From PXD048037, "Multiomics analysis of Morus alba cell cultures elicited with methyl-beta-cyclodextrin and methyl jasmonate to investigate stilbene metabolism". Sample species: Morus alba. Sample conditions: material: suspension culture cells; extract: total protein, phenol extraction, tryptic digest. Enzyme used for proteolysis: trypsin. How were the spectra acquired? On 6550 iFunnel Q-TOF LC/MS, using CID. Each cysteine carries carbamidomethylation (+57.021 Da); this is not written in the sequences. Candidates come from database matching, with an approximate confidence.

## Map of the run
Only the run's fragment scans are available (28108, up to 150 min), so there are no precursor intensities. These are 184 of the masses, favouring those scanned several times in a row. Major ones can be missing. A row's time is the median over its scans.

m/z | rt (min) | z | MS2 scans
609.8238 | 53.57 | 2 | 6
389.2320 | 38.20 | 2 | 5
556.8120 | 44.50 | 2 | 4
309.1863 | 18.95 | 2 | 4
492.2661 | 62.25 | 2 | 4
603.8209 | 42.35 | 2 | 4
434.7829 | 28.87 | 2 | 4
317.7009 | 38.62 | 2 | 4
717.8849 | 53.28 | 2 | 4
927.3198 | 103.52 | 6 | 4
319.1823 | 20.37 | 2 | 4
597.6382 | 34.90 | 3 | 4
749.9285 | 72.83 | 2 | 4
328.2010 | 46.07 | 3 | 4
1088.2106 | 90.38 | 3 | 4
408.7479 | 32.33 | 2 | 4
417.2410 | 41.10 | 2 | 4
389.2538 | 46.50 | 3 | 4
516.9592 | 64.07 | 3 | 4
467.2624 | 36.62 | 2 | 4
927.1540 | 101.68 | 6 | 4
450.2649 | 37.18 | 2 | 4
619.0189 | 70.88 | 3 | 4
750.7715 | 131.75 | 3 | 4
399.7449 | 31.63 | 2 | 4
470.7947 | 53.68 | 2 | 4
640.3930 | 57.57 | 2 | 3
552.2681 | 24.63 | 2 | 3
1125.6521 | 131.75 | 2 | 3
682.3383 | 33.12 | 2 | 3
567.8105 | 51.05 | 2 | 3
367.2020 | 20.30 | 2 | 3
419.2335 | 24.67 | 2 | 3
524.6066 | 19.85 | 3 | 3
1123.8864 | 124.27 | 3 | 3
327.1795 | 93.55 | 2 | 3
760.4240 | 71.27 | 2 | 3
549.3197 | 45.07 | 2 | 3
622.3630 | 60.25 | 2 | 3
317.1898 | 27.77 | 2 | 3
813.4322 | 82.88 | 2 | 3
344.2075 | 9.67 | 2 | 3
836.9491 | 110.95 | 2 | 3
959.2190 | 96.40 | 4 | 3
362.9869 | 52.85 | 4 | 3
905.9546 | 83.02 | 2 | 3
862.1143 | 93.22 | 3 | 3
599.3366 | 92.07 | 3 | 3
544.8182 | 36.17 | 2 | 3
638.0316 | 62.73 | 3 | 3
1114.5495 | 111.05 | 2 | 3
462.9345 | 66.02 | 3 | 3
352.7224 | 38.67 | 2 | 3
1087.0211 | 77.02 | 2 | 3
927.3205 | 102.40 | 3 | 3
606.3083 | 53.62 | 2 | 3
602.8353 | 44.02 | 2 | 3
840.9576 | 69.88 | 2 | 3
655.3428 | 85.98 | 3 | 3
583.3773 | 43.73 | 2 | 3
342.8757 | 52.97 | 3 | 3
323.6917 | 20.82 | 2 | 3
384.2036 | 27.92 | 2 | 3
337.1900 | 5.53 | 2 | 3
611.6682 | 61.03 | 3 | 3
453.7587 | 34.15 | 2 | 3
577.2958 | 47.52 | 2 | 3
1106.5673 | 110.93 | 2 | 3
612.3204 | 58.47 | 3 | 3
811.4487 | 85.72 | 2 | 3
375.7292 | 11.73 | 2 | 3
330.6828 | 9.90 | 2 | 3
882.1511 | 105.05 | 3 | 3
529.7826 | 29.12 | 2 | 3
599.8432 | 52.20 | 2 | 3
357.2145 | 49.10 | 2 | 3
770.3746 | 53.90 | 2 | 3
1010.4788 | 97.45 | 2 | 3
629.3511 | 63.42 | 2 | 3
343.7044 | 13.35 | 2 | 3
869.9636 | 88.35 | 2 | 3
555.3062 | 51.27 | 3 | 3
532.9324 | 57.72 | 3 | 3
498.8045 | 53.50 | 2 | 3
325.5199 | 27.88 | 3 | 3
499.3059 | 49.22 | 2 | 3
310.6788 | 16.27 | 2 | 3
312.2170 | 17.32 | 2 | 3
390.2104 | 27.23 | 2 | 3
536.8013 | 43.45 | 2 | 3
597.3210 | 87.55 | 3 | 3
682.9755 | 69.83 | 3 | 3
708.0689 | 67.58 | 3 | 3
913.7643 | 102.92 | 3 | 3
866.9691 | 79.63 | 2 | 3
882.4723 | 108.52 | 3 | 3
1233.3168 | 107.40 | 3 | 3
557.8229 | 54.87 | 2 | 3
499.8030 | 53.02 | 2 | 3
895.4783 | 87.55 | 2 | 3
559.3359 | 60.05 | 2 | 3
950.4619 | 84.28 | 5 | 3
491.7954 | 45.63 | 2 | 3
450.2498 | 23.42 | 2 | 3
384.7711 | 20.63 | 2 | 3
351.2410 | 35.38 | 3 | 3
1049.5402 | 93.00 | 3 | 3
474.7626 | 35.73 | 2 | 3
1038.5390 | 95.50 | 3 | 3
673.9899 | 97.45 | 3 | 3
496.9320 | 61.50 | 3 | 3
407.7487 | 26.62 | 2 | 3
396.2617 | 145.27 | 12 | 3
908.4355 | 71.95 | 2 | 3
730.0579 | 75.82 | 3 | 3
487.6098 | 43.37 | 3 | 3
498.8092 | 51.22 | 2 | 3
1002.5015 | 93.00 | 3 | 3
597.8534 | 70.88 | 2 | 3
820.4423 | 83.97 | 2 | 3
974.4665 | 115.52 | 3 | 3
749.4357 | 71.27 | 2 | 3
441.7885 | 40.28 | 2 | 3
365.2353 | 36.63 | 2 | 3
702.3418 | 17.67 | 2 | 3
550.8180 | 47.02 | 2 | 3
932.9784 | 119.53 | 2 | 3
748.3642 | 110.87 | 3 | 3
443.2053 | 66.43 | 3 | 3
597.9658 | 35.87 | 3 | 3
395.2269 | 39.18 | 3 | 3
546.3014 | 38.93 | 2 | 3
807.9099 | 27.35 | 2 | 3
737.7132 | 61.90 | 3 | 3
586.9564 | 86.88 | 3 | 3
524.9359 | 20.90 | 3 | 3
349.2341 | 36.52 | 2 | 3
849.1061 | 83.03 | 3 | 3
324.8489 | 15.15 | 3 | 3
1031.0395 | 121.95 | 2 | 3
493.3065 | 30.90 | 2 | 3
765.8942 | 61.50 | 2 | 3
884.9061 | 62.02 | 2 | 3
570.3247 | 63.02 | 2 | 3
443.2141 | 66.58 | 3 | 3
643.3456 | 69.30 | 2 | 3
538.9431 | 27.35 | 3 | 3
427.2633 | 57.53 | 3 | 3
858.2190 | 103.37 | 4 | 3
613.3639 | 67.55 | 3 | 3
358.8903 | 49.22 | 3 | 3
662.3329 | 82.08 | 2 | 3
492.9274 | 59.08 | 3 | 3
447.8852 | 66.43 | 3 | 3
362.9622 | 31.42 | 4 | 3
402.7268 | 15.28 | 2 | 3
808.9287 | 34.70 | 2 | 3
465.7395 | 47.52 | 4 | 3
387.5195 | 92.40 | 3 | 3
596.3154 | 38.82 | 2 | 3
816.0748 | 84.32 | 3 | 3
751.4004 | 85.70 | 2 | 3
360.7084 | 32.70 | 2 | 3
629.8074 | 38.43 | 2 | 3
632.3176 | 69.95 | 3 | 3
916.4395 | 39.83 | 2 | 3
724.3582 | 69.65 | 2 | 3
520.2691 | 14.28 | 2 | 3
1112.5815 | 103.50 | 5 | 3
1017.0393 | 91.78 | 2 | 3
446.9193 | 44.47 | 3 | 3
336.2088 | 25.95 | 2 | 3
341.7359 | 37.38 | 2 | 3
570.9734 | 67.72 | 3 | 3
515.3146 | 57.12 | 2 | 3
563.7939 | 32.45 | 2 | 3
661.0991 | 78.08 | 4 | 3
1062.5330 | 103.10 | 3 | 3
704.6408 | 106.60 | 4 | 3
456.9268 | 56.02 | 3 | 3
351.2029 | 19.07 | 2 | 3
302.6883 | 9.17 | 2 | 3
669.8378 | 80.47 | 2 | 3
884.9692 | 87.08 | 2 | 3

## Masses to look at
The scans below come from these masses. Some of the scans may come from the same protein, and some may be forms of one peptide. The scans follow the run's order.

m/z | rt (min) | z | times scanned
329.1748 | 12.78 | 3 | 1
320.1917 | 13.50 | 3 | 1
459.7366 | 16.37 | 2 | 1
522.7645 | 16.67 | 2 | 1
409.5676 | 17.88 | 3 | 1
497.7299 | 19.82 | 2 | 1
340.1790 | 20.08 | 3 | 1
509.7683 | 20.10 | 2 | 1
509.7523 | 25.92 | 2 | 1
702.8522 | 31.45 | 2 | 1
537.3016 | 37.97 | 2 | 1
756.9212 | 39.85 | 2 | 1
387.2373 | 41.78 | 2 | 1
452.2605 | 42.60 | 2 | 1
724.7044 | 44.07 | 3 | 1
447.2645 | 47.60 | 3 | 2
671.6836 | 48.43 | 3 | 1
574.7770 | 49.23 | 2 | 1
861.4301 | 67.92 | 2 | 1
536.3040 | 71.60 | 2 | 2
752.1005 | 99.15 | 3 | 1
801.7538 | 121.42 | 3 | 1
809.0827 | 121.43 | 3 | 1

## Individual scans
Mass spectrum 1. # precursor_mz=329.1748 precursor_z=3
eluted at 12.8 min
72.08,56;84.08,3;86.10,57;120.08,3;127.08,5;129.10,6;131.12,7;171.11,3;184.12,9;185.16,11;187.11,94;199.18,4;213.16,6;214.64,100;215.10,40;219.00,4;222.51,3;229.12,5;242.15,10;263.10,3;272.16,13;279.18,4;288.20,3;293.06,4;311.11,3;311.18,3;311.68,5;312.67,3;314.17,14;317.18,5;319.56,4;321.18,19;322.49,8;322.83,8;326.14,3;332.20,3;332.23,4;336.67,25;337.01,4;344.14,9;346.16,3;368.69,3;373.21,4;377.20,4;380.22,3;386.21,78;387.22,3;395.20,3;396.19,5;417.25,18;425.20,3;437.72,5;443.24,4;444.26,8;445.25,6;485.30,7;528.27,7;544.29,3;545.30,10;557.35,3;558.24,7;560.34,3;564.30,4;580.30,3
Ions assigned: 214.64: y3++ +PRR, 272.16: y4++ +D, 336.67: y5++ +E, 386.21: y6++ +V, 215.10: b2 +DV, 314.17: b3 +V, 558.24: b5 +ED, 377.20: y6-H2O++, 425.20: b4-H2O, 187.11: a2, 229.12: int(VE), 326.14: int(VED-H2O), 344.14: int(VED), 72.08: imm. V
Assignment: DVVEDPRR 0.80
Source protein: dihydrolipoyllysine-residue succinyltransferase (L484_011938, W9R4B7, Morus notabilis), if the peptide is right

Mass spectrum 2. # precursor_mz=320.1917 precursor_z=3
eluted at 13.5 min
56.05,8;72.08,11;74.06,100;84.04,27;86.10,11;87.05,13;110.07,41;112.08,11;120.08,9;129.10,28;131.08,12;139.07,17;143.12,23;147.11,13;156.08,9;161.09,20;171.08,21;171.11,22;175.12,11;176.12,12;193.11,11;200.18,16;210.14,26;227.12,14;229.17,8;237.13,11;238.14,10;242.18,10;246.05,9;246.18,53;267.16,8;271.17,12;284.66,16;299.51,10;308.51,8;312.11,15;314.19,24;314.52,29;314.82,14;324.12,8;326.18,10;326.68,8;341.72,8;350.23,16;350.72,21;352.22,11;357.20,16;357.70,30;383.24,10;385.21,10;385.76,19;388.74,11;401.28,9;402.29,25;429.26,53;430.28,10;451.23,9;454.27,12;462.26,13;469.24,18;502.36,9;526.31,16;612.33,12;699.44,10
Ions assigned: 147.11: y1 +K, 74.06: y1++, 246.18: y2 +V, 699.44: y6, 350.23: y6++, 429.26: y8++ +SA, 357.20: b7++, 129.10: y1-H2O, 171.08: b2-H2O, 161.09: a2, 314.19: prec-H2O+++, 314.52: prec-NH3+++, 454.27: int(PIKD), 72.08: imm. V, 86.10: imm. L/I
Assignment: TSAPIKDVK 0.85
Source protein: Elongation factor Ts, mitochondrial (EFTS, W9S906, Morus notabilis)

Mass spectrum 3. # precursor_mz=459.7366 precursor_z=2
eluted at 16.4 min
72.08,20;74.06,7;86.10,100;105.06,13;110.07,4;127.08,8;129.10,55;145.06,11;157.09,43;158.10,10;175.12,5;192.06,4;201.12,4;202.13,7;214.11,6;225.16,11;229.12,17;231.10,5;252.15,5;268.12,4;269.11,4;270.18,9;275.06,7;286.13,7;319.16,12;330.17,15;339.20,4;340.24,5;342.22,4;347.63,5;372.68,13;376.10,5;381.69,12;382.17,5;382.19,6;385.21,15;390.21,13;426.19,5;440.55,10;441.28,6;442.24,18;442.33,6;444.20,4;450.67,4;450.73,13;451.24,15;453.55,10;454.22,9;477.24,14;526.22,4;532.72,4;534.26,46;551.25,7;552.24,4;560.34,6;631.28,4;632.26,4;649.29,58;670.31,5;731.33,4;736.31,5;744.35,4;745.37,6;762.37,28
Ions assigned: 175.12: y1 +R, 390.21: y4 +ASG, 477.24: y5 +S, 534.26: y6 +G, 649.29: y7 +D, 762.37: y8 +L, 381.69: y8++, 270.18: b3 +GVL, 385.21: b4 +D, 442.24: b5 +G, 744.35: b9, 631.28: y7-H2O, 632.26: y7-NH3, 372.68: y8-H2O++, 129.10: a2, 450.73: prec-H2O++, 72.08: imm. V, 86.10: imm. L/I
Assignment: GVLDGSASGR 0.98
Source protein: Putative transcription factor PosF21 (L484_019401, W9SFG5, Morus notabilis)

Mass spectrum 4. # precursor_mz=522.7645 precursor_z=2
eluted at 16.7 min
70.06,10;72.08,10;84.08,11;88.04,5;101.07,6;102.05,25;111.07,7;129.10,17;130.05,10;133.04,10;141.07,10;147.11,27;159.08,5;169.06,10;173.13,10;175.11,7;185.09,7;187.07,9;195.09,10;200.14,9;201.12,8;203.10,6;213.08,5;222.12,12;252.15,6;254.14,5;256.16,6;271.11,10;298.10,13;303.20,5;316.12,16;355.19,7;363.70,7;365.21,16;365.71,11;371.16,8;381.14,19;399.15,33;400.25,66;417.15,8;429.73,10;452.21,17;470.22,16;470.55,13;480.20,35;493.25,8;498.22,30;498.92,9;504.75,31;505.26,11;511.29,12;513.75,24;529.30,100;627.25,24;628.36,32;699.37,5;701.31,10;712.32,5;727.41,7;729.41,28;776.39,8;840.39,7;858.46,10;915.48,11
Ions assigned: 147.11: y1 +K, 303.20: y3 +GV, 400.25: y4 +P, 529.30: y5 +E, 628.36: y6 +V, 729.41: y7 +T, 365.21: y7++, 858.46: y8 +E, 429.73: y8++, 915.48: y9 +G, 187.07: b2 +EG, 316.12: b3 +E, 417.15: b4 +T, 129.10: y1-H2O, 511.29: y5-H2O, 169.06: b2-H2O, 298.10: b3-H2O, 399.15: b4-H2O, 498.22: b5-H2O, 627.25: b6-H2O, 102.05: a1, 159.08: a2, 513.75: prec-H2O++, 173.13: int(TV-CO), 201.12: int(TV), 70.06: imm. P, 72.08: imm. V, 84.08: imm. K-NH3
Assignment: EGETVEPGVK 0.99
Source protein: dihydrolipoyllysine-residue succinyltransferase (L484_011938, W9R4B7, Morus notabilis)

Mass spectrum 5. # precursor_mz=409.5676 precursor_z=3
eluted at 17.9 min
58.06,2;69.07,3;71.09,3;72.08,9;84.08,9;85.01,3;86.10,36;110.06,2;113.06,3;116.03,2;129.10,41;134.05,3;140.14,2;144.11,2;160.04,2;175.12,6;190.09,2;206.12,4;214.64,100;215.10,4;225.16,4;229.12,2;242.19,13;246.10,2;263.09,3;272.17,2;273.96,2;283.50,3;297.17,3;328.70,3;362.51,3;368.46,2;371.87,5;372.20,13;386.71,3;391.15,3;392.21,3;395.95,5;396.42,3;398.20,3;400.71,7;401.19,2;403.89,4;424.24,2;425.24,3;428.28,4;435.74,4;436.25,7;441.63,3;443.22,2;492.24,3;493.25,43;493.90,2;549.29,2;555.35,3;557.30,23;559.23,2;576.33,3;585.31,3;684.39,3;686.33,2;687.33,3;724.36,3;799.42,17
Ions assigned: 175.12: y1 +R, 214.64: y3++ +PR, 435.74: y7++, 493.25: y8++ +D, 557.30: y9++ +K, 242.19: b2 +IK, 555.35: b5 +DVV, 684.39: b6 +E, 799.42: b7 +D, 225.16: b2-NH3, 403.89: prec-NH3+++, 215.10: int(DV), 229.12: int(VE), 72.08: imm. V, 84.08: imm. K-NH3, 86.10: imm. L/I
Assignment: IKDVVEDPRR 0.99
Source protein: dihydrolipoyllysine-residue succinyltransferase (L484_011938, W9R4B7, Morus notabilis)

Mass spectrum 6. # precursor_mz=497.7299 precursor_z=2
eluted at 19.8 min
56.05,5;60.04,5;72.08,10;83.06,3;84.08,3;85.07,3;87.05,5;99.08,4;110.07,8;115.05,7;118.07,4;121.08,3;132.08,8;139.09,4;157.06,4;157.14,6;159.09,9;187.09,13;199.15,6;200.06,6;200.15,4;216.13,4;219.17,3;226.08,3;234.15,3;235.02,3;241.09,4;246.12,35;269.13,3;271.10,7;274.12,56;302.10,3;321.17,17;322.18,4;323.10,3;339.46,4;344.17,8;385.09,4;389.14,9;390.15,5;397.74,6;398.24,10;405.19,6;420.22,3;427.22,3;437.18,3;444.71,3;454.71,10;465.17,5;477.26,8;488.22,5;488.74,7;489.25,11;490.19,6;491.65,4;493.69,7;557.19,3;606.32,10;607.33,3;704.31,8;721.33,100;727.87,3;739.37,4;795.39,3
Ions assigned: 234.15: y2 +SK, 321.17: y3 +S, 477.26: y5 +GV, 721.33: y7 +DE, 274.12: b2 +SW, 389.14: b3 +D, 216.13: y2-H2O, 60.04: a1, 246.12: a2, 72.08: imm. V, 159.09: imm. W
Assignment: SWDEGVSSK 0.98
Source protein: Glutaredoxin-dependent peroxiredoxin (L484_007342, W9QVC2, Morus notabilis)

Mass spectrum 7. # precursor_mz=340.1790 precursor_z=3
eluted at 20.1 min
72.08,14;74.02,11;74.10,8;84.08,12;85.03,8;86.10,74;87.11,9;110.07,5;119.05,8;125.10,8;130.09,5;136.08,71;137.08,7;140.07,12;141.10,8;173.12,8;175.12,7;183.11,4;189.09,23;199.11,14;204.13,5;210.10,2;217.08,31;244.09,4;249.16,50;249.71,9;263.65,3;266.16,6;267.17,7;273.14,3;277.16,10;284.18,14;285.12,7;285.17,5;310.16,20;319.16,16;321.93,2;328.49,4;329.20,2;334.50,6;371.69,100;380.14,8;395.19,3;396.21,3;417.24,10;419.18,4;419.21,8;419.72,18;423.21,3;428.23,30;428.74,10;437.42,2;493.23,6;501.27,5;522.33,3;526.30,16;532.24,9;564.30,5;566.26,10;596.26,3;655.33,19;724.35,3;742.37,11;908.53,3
Ions assigned: 284.18: y2 +HK, 526.30: y4 +LE, 263.65: y4++, 655.33: y5 +E, 742.37: y6 +S, 371.69: y6++, 428.23: y7++ +I, 277.16: b2 +YI, 493.23: b4 +SE, 130.09: y1-NH3, 266.16: y2-H2O, 724.35: y6-H2O, 419.72: y7-NH3++, 249.16: a2, 334.50: prec-NH3+++, 217.08: int(SE), 84.08: imm. K-NH3, 86.10: imm. L/I, 110.07: imm. H, 136.08: imm. Y, 137.08: imm. Y isotope
Assignment: YISELEHK 0.99
Source protein: Putative transcription factor PosF21 (L484_019401, W9SFG5, Morus notabilis)

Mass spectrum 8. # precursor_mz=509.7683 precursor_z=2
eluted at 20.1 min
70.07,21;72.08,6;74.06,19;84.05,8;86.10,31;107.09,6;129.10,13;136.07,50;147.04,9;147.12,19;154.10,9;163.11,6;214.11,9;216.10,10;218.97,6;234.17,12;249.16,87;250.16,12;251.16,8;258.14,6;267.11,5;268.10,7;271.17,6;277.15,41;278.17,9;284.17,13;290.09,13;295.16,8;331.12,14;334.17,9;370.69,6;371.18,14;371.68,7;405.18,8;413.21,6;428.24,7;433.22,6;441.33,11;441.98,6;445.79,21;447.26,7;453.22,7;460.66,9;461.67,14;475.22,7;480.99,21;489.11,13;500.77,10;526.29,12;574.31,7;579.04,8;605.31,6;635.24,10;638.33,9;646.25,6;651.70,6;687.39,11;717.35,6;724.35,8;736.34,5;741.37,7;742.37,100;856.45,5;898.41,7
The same neutral mass as scan 7, at another charge and at about the same time. Shared peaks include scan 7's b2, y4, y6 and y6++.
Ions assigned: 284.17: y2 +HK, 413.21: y3 +E, 526.29: y4 +L, 742.37: y6 +SE, 371.68: y6++, 277.15: b2 +YI, 129.10: y1-H2O, 638.33: y5-NH3, 724.35: y6-H2O, 475.22: b4-H2O, 717.35: b6-H2O, 249.16: a2, 500.77: prec-H2O++, 267.11: int(EH), 86.10: imm. L/I, 136.07: imm. Y
Assignment: YISELEHK 0.90
Source protein: Putative transcription factor PosF21 (L484_019401, W9SFG5, Morus notabilis)

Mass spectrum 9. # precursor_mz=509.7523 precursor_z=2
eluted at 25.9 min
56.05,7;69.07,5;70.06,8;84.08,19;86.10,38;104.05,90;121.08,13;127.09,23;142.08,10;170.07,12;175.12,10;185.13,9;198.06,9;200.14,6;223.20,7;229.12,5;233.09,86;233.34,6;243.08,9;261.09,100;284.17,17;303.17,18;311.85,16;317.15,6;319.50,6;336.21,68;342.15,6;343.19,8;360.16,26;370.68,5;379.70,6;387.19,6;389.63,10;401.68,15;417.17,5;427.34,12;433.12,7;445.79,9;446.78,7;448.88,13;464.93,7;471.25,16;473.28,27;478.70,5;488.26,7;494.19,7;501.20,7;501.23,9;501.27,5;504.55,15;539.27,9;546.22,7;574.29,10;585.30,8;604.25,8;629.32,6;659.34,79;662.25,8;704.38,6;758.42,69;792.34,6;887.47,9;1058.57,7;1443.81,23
Ions assigned: 175.12: y1 +R, 303.17: y2 +Q, 473.28: y4 +GI, 659.34: y6 +GE, 758.42: y7 +V, 379.70: y7++, 887.47: y8 +E, 261.09: b2 +ME, 360.16: b3 +V, 417.17: b4 +G, 546.22: b5 +E, 585.30: y5-NH3, 243.08: b2-H2O, 342.15: b3-H2O, 233.09: a2, 501.23: prec-NH3++, 229.12: int(EV), 86.10: imm. L/I, 104.05: imm. M
Assignment: MEVGEGIQR 0.99
Source protein: Elongation factor Ts, mitochondrial (EFTS, W9S906, Morus notabilis)

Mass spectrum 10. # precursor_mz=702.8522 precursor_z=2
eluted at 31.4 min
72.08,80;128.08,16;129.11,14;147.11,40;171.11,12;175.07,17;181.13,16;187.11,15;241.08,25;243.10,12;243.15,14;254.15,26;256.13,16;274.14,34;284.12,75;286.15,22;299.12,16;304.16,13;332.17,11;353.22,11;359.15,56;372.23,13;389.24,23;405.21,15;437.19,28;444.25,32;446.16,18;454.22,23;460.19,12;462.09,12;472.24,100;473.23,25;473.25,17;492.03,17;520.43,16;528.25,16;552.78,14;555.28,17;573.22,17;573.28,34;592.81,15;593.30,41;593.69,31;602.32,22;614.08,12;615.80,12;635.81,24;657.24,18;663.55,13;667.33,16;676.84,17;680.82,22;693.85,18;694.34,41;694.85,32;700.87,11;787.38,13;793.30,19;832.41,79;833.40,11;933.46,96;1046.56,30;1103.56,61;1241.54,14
Ions assigned: 147.11: y1 +K, 389.24: y3 +EL, 832.41: y7, 933.46: y8 +T, 1103.56: y10 +GL, 359.15: b4, 472.24: b5 +L, 573.28: b6 +T, 592.81: y11-H2O++, 593.30: y11-NH3++, 284.12: b3-H2O, 555.28: b6-H2O, 175.07: a2, 187.11: int(SV), 72.08: imm. V
Assignment: DSVGLTSQNNELK 0.99
Source protein: Putative transcription factor PosF21 (L484_019401, W9SFG5, Morus notabilis)

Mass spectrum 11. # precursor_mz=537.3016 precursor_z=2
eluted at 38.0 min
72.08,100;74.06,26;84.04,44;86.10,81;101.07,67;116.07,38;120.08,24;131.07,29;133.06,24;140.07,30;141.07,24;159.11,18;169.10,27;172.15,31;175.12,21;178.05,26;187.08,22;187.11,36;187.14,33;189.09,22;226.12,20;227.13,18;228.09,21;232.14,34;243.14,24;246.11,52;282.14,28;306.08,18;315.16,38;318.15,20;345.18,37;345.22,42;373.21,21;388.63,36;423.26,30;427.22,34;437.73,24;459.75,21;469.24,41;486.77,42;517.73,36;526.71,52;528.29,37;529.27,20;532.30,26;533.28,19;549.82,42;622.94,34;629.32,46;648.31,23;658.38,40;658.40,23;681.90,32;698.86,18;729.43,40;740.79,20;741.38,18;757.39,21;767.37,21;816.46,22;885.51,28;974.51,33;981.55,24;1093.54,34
Ions assigned: 175.12: y1 +R, 658.38: y5, 729.43: y6 +A, 816.46: y7 +S, 974.51: y9 +SA, 187.11: b2 +VS, 345.18: b4 +AS, 169.10: b2-H2O, 159.11: a2, 528.29: prec-H2O++, 246.11: int(SAS), 72.08: imm. V, 84.04: imm. E-H2O, 86.10: imm. L/I
Assignment: VSASAIEQIR 0.99
Source protein: Nuclear-interacting partner of ALK (L484_011437, W9QKR2, Morus notabilis)

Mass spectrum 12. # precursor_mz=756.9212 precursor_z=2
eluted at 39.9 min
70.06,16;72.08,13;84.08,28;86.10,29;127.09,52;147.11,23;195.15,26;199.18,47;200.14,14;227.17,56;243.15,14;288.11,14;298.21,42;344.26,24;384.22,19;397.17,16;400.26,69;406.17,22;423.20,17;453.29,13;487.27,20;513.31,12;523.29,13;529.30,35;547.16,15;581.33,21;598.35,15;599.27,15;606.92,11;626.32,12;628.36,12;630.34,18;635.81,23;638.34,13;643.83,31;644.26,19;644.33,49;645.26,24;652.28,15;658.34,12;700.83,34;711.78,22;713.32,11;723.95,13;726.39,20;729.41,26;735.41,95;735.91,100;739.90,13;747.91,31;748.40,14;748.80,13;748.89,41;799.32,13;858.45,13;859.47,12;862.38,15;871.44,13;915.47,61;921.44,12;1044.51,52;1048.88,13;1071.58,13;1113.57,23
Compared with scan 4, this peptide measures about 468.31 Da heavier. The peaks in common include scan 4's y1, y4, y5, y6, y7, y8 and y9.
Ions assigned: 147.11: y1 +K, 400.26: y4 +PGV, 529.30: y5 +E, 628.36: y6 +V, 729.41: y7 +T, 858.45: y8 +E, 915.47: y9 +G, 1044.51: y10 +E, 643.83: y12++ +AK[Carbamyl], 227.17: b2 +LL, 298.21: b3 +A, 598.35: b5 +K[Carbamyl]E, 1113.57: b10, 581.33: b5-NH3, 638.34: b6-NH3, 199.18: a2, 747.91: prec-H2O++, 748.40: prec-NH3++, 288.11: int(GET), 70.06: imm. P, 72.08: imm. V, 84.08: imm. K-NH3, 86.10: imm. L/I
Assignment: LLAK[Carbamyl]EGETVEPGVK 0.90
Source protein: dihydrolipoyllysine-residue succinyltransferase (L484_011938, W9R4B7, Morus notabilis)

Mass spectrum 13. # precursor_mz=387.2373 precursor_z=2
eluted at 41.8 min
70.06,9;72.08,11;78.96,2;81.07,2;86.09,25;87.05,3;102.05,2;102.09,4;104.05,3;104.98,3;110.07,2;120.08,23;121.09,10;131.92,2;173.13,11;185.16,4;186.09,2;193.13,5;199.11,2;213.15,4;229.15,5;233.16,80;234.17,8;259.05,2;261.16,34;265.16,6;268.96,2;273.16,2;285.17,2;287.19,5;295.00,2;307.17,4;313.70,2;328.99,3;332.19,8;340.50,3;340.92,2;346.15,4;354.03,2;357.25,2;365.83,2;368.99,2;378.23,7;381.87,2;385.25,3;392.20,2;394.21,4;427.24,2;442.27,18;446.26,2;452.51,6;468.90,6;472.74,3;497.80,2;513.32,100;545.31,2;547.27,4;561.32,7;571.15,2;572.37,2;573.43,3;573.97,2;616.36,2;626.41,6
Ions assigned: 229.15: y2 +PL, 442.27: y4 +GR, 513.32: y5 +A, 626.41: y6 +L, 313.70: y6++, 261.16: b2 +FL, 332.19: b3 +A, 273.16: b5++ +GR, 233.16: a2, 378.23: prec-H2O++, 285.17: int(AGR), 70.06: imm. P, 86.09: imm. L/I, 120.08: imm. F
Assignment: FLAGRPL 0.60
Source protein: Serine carboxypeptidase-like 20 (L484_007450, W9R7K7, Morus notabilis), if the peptide is right

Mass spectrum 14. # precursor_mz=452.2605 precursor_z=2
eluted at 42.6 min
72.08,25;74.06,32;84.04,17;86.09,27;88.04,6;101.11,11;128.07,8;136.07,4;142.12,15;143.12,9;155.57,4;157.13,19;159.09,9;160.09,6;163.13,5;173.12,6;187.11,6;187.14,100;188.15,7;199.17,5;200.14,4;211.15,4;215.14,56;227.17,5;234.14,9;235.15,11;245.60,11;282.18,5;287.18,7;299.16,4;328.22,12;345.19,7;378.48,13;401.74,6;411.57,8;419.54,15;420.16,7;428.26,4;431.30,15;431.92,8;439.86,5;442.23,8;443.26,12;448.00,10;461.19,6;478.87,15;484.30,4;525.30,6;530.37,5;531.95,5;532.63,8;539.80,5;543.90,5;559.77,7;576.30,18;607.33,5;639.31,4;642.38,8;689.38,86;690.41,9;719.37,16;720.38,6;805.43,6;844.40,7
Ions assigned: 234.14: y2 +SK, 576.30: y5 +DNL, 689.38: y6 +L, 345.19: y6++, 401.74: y7++ +L, 215.14: b2 +TL, 328.22: b3 +L, 74.06: a1, 187.14: a2, 443.26: prec-H2O++, 227.17: int(LL), 86.09: imm. L/I, 88.04: imm. D, 101.11: imm. K
Assignment: TLLDNLSK 0.80
Source protein: Elongation factor Ts, mitochondrial (EFTS, W9S906, Morus notabilis), if the peptide is right

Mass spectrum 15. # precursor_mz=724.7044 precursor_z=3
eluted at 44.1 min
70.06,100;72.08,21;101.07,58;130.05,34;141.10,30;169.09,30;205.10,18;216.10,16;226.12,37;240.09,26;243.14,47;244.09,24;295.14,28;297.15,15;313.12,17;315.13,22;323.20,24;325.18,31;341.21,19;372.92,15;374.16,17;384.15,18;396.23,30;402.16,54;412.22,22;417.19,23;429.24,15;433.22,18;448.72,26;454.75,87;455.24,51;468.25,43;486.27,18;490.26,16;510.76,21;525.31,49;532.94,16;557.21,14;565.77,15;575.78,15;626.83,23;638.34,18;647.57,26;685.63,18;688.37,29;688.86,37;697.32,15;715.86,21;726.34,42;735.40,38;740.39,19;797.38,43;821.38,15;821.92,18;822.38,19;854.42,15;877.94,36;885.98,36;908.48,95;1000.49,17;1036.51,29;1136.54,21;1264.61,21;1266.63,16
Ions assigned: 740.39: y7, 908.48: y9 +PA, 454.75: y9++, 688.37: y13++, 885.98: y17++, 402.16: b5, 726.34: b8 +PQV, 797.38: b9 +A, 1264.61: b13, 384.15: b5-H2O, 396.23: int(APQV), 468.25: int(PLEQ), 70.06: imm. P
Assignment: SGEGAPQVAPLEQPASQPSPPK 0.90
Source protein: dihydrolipoyllysine-residue succinyltransferase (L484_011938, W9R4B7, Morus notabilis)

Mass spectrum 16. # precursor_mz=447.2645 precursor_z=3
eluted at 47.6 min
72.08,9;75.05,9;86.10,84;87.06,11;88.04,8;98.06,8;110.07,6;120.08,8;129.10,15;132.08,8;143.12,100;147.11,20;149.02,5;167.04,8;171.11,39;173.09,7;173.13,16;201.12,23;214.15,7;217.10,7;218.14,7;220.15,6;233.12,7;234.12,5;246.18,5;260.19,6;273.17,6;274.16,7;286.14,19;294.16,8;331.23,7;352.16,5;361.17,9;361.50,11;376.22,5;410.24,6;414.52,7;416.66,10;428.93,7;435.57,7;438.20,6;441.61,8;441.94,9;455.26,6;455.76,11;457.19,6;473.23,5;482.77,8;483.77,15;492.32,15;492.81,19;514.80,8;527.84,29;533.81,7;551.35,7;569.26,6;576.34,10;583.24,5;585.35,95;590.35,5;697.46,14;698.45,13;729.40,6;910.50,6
Ions assigned: 147.11: y1 +K, 260.19: y2 +L, 697.46: y6, 492.32: y9++ +GTK, 527.84: y10++ +A, 585.35: y11++ +D, 171.11: b2 +GI, 286.14: b3 +D, 129.10: y1-H2O, 576.34: y11-H2O++, 143.12: a2, 551.35: int(PIINL), 86.10: imm. L/I
Assignment: GIDAGTKPIINLK 0.85
Source protein: Serine carboxypeptidase-like 20 (L484_007450, W9R7K7, Morus notabilis)

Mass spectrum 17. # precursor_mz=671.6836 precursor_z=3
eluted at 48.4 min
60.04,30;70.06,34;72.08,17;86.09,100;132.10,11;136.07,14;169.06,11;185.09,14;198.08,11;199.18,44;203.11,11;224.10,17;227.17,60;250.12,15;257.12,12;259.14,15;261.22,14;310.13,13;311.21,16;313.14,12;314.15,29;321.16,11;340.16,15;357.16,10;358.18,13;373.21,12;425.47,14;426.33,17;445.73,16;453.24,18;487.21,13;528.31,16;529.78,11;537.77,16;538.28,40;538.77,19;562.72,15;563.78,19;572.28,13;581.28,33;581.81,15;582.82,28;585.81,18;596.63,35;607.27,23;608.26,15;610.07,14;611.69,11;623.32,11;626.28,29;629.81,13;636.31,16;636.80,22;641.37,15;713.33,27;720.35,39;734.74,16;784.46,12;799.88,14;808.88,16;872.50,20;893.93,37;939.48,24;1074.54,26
Ions assigned: 607.27: y6, 720.35: y7 +L, 445.73: y9++ +GL, 1074.54: y11 +PS, 537.77: y11++, 893.93: y19++, 227.17: b2 +IL, 939.48: b10, 572.28: y12-H2O++, 636.31: y13-H2O++, 636.80: y13-NH3++, 199.18: a2, 314.15: int(GQQ), 60.04: imm. S, 70.06: imm. P, 86.09: imm. L/I
Assignment: ILPSGAGQQSPSGLLDGNSSK 0.90
Source protein: Putative transcription factor PosF21 (L484_019401, W9SFG5, Morus notabilis)

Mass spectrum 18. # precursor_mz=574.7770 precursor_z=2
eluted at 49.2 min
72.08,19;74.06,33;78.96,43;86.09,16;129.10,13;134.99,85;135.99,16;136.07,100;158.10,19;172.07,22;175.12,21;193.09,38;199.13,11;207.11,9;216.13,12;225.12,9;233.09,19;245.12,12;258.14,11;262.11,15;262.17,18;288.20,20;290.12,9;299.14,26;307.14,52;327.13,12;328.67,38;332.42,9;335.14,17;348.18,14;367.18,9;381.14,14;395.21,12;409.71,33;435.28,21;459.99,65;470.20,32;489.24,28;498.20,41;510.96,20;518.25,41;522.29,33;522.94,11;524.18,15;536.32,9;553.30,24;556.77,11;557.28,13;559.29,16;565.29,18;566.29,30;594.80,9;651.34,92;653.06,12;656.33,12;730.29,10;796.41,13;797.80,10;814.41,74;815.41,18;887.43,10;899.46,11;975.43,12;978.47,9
Ions assigned: 175.12: y1 +R, 288.20: y2 +I, 435.28: y3 +F, 536.32: y4 +T, 651.34: y5 +D, 814.41: y6 +Y, 489.24: y7++ +Y, 172.07: b3 +GGG, 335.14: b4 +Y, 498.20: b5 +Y, 796.41: y6-H2O, 470.20: a5, 86.09: imm. L/I, 136.07: imm. Y
Assignment: GGGYYDTFIR 0.90
Source protein: 5-formyltetrahydrofolate cyclo-ligase (L484_008940, W9QDX8, Morus notabilis)

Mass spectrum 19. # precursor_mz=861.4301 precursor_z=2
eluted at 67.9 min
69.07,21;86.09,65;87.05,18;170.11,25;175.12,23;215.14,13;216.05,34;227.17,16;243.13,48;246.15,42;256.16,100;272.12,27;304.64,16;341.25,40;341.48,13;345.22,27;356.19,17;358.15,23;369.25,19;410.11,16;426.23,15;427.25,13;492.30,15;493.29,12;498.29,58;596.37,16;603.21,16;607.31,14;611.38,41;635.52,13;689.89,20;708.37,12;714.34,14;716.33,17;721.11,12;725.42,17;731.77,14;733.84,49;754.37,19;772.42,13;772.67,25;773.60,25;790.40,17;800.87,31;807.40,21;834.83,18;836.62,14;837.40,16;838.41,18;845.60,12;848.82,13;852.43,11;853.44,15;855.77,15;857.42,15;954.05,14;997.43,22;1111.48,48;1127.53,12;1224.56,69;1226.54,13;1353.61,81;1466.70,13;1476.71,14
Ions assigned: 175.12: y1 +R, 246.15: y2 +A, 345.22: y3 +V, 492.30: y4 +F, 607.31: y5 +D, 708.37: y6 +T, 837.40: y7 +E, 997.43: y8 +C, 1111.48: y9 +N, 1224.56: y10 +L, 1353.61: y11 +E, 1466.70: y12 +I, 733.84: y12++, 790.40: y13++ +L, 256.16: b3 +AAL, 369.25: b4 +I, 498.29: b5 +E, 611.38: b6 +L, 725.42: b7 +N, 1476.71: b13, 341.25: a4, 852.43: prec-H2O++, 227.17: int(LI), 427.25: int(ALIE), 86.09: imm. L/I
Assignment: AALIELNCETDFVAR 0.99
Source protein: Elongation factor Ts, mitochondrial (EFTS, W9S906, Morus notabilis)

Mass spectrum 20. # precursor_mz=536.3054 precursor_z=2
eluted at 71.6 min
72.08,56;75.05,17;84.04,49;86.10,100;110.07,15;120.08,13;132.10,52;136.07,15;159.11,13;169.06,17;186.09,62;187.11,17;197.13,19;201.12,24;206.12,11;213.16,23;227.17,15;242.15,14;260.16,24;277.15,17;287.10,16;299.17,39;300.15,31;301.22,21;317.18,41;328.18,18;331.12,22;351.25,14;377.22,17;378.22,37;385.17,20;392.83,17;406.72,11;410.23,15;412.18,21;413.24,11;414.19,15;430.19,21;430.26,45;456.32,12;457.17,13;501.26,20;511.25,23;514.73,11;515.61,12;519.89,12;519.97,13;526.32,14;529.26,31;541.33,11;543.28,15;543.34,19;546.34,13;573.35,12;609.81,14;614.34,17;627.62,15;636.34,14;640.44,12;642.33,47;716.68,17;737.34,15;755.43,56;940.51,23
Ions assigned: 132.10: y1 +I, 260.16: y2 +Q, 317.18: y3 +G, 430.26: y4 +L, 187.11: b2 +VS, 430.19: b5 +GAD, 529.26: b6 +V, 755.43: b8 +IL, 940.51: b10 +GQ, 299.17: y3-H2O, 300.15: y3-NH3, 413.24: y4-NH3, 526.32: y5-NH3, 412.18: b5-H2O, 511.25: b6-H2O, 159.11: a2, 501.26: a6, 186.09: int(GQ), 213.16: int(VI), 331.12: int(SGAD), 72.08: imm. V, 86.10: imm. L/I
Assignment: VSGADVILGQI 0.99
Source protein: Glutaredoxin-dependent peroxiredoxin (L484_007342, W9QVC2, Morus notabilis)

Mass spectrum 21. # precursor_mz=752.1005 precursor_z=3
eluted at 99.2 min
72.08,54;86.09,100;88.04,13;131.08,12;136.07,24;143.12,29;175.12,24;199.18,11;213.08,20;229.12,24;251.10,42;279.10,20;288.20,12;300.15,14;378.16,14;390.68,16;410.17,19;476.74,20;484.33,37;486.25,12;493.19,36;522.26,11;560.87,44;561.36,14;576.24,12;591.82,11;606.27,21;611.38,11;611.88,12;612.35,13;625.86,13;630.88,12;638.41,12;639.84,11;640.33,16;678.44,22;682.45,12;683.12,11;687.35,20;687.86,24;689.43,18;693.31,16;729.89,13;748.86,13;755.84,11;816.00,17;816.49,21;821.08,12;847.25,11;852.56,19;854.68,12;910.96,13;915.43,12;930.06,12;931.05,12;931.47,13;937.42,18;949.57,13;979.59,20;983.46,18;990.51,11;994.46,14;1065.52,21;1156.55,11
Ions assigned: 175.12: y1 +R, 484.33: y4 +PVL, 682.45: y6 +VV, 852.56: y8 +GL, 560.87: y10++ +PK[Carbamyl], 611.38: y11++ +T, 689.43: y13++ +VG, 279.10: b2 +DY, 378.16: b3 +V, 493.19: b4 +D, 606.27: b5 +I, 693.31: b6 +S, 816.00: y16-H2O++, 816.49: y16-NH3++, 930.06: y18-H2O++, 979.59: y19-H2O++, 88.04: a1, 251.10: a2, 229.12: int(DI), 72.08: imm. V, 86.09: imm. L/I, 136.07: imm. Y, 611.88: y11++ isotope
Assignment: DYVDISIAVGTPK[Carbamyl]GLVVPVLR 0.90
Source protein: dihydrolipoyllysine-residue succinyltransferase (L484_011938, W9R4B7, Morus notabilis)

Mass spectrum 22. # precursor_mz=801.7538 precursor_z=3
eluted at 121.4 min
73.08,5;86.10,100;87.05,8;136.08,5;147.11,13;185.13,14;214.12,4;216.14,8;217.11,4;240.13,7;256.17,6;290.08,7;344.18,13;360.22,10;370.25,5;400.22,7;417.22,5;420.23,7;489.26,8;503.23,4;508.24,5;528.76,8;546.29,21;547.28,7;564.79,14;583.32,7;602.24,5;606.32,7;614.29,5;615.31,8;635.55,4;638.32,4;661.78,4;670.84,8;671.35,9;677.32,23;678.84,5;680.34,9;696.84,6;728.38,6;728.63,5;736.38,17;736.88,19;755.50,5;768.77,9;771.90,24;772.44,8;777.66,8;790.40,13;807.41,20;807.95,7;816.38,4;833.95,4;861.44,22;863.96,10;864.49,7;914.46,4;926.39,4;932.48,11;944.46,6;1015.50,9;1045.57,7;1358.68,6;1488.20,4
Ions assigned: 147.11: y1 +K, 360.22: y3 +NV, 489.26: y4 +E, 546.29: y5 +G, 677.32: y6 +M, 790.40: y7 +I, 861.44: y8 +A, 932.48: y9 +A, 1045.57: y10 +L, 638.32: y12++ +TE, 944.46: b9, 1015.50: b10 +A, 1358.68: b13 +ITE, 914.46: y9-H2O, 240.13: b3-H2O, 214.12: int(NV), 256.17: int(LAA), 344.18: int(ITE), 400.22: int(NAIT), 86.10: imm. L/I
Assignment: LSGETTIQNAITELAAIMGENVK 0.99
Source protein: Elongation factor Ts, mitochondrial (EFTS, W9S906, Morus notabilis)

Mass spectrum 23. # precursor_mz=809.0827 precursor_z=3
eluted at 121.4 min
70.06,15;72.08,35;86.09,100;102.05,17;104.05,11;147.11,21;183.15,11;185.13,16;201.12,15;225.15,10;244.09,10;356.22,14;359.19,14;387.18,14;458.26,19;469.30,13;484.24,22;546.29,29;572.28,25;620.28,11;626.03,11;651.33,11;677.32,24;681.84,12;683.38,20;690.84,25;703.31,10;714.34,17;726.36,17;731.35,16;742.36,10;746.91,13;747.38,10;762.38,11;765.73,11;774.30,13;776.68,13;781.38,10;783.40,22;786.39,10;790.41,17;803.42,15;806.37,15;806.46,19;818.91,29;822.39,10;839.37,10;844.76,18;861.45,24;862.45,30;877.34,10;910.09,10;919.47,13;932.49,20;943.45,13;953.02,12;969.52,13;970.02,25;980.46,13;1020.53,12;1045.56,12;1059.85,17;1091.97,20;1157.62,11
Ions assigned: 546.29: y5, 677.32: y6 +M, 790.41: y7 +I, 861.45: y8 +A, 932.49: y9 +A, 1045.56: y10 +L, 862.45: y16++, 803.42: prec-NH3+++, 72.08: imm. V, 86.09: imm. L/I, 104.05: imm. M
Assignment: LSGETTIQNAITELAAIMGENVK and a sodium ion in place of a proton (+21.982 Da), position not fixed by the fragments 0.40
Source protein: Elongation factor Ts, mitochondrial (EFTS, W9S906, Morus notabilis), if the peptide is right

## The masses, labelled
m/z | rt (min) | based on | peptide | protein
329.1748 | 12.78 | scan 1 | DVVEDPRR (uncertain) | dihydrolipoyllysine-residue succinyltransferase (W9R4B7), if the peptide is right
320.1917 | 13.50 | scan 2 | TSAPIKDVK | EFTS
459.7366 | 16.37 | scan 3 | GVLDGSASGR | Putative transcription factor PosF21 (W9SFG5)
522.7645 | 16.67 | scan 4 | EGETVEPGVK | dihydrolipoyllysine-residue succinyltransferase (W9R4B7)
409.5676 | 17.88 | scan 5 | IKDVVEDPRR | dihydrolipoyllysine-residue succinyltransferase (W9R4B7)
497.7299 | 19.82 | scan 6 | SWDEGVSSK | Glutaredoxin-dependent peroxiredoxin (W9QVC2)
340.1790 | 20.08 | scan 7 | YISELEHK | Putative transcription factor PosF21 (W9SFG5)
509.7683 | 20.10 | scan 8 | YISELEHK | Putative transcription factor PosF21 (W9SFG5)
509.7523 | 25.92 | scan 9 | MEVGEGIQR | EFTS
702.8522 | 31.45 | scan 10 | DSVGLTSQNNELK | Putative transcription factor PosF21 (W9SFG5)
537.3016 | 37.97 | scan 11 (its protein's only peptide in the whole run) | VSASAIEQIR | Nuclear-interacting partner of ALK (W9QKR2) (rests on one peptide)
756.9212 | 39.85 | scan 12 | LLAK[Carbamyl]EGETVEPGVK | dihydrolipoyllysine-residue succinyltransferase (W9R4B7)
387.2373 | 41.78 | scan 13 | FLAGRPL (uncertain) | Serine carboxypeptidase-like 20 (W9R7K7), if the peptide is right
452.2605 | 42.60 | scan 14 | TLLDNLSK (uncertain) | EFTS, if the peptide is right
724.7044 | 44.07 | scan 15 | SGEGAPQVAPLEQPASQPSPPK | dihydrolipoyllysine-residue succinyltransferase (W9R4B7)
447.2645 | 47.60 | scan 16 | GIDAGTKPIINLK | Serine carboxypeptidase-like 20 (W9R7K7)
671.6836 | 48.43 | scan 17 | ILPSGAGQQSPSGLLDGNSSK | Putative transcription factor PosF21 (W9SFG5)
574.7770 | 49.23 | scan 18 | GGGYYDTFIR | 5-formyltetrahydrofolate cyclo-ligase (W9QDX8)
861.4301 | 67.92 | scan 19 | AALIELNCETDFVAR | EFTS
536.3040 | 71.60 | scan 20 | VSGADVILGQI | Glutaredoxin-dependent peroxiredoxin (W9QVC2)
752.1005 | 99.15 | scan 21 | DYVDISIAVGTPK[Carbamyl]GLVVPVLR | dihydrolipoyllysine-residue succinyltransferase (W9R4B7)
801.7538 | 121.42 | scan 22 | LSGETTIQNAITELAAIMGENVK | EFTS
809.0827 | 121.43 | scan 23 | LSGETTIQNAITELAAIMGENVK + a sodium ion in place of a proton (+21.982 Da) (site open) (only a guess) | EFTS, if the peptide is right

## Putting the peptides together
- Scans 2, 9, 19 and 22: 4 peptides of Elongation factor Ts, mitochondrial (EFTS, W9S906, Morus notabilis). These scans cover residues 88-96, 143-157, 205-227 and 378-386 of its 386 residues. Scans 14 and 23 may belong here too.
- Scans 3, 7, 8, 10 and 17: 4 peptides of Putative transcription factor PosF21 (L484_019401, W9SFG5, Morus notabilis). These scans cover residues 186-195, 324-344, 399-406 and 427-439 of its 546 residues.
- Scans 4, 5, 12, 15 and 21: 5 peptides of dihydrolipoyllysine-residue succinyltransferase (L484_011938, W9R4B7, Morus notabilis). These scans cover residues 113-126, 133-154, 284-304 and 410-419 of its 424 residues. Scan 1 may belong here too.
- Scans 6 and 20: 2 peptides of Glutaredoxin-dependent peroxiredoxin (L484_007342, W9QVC2, Morus notabilis). These scans cover residues 53-61 and 199-209 of its 209 residues.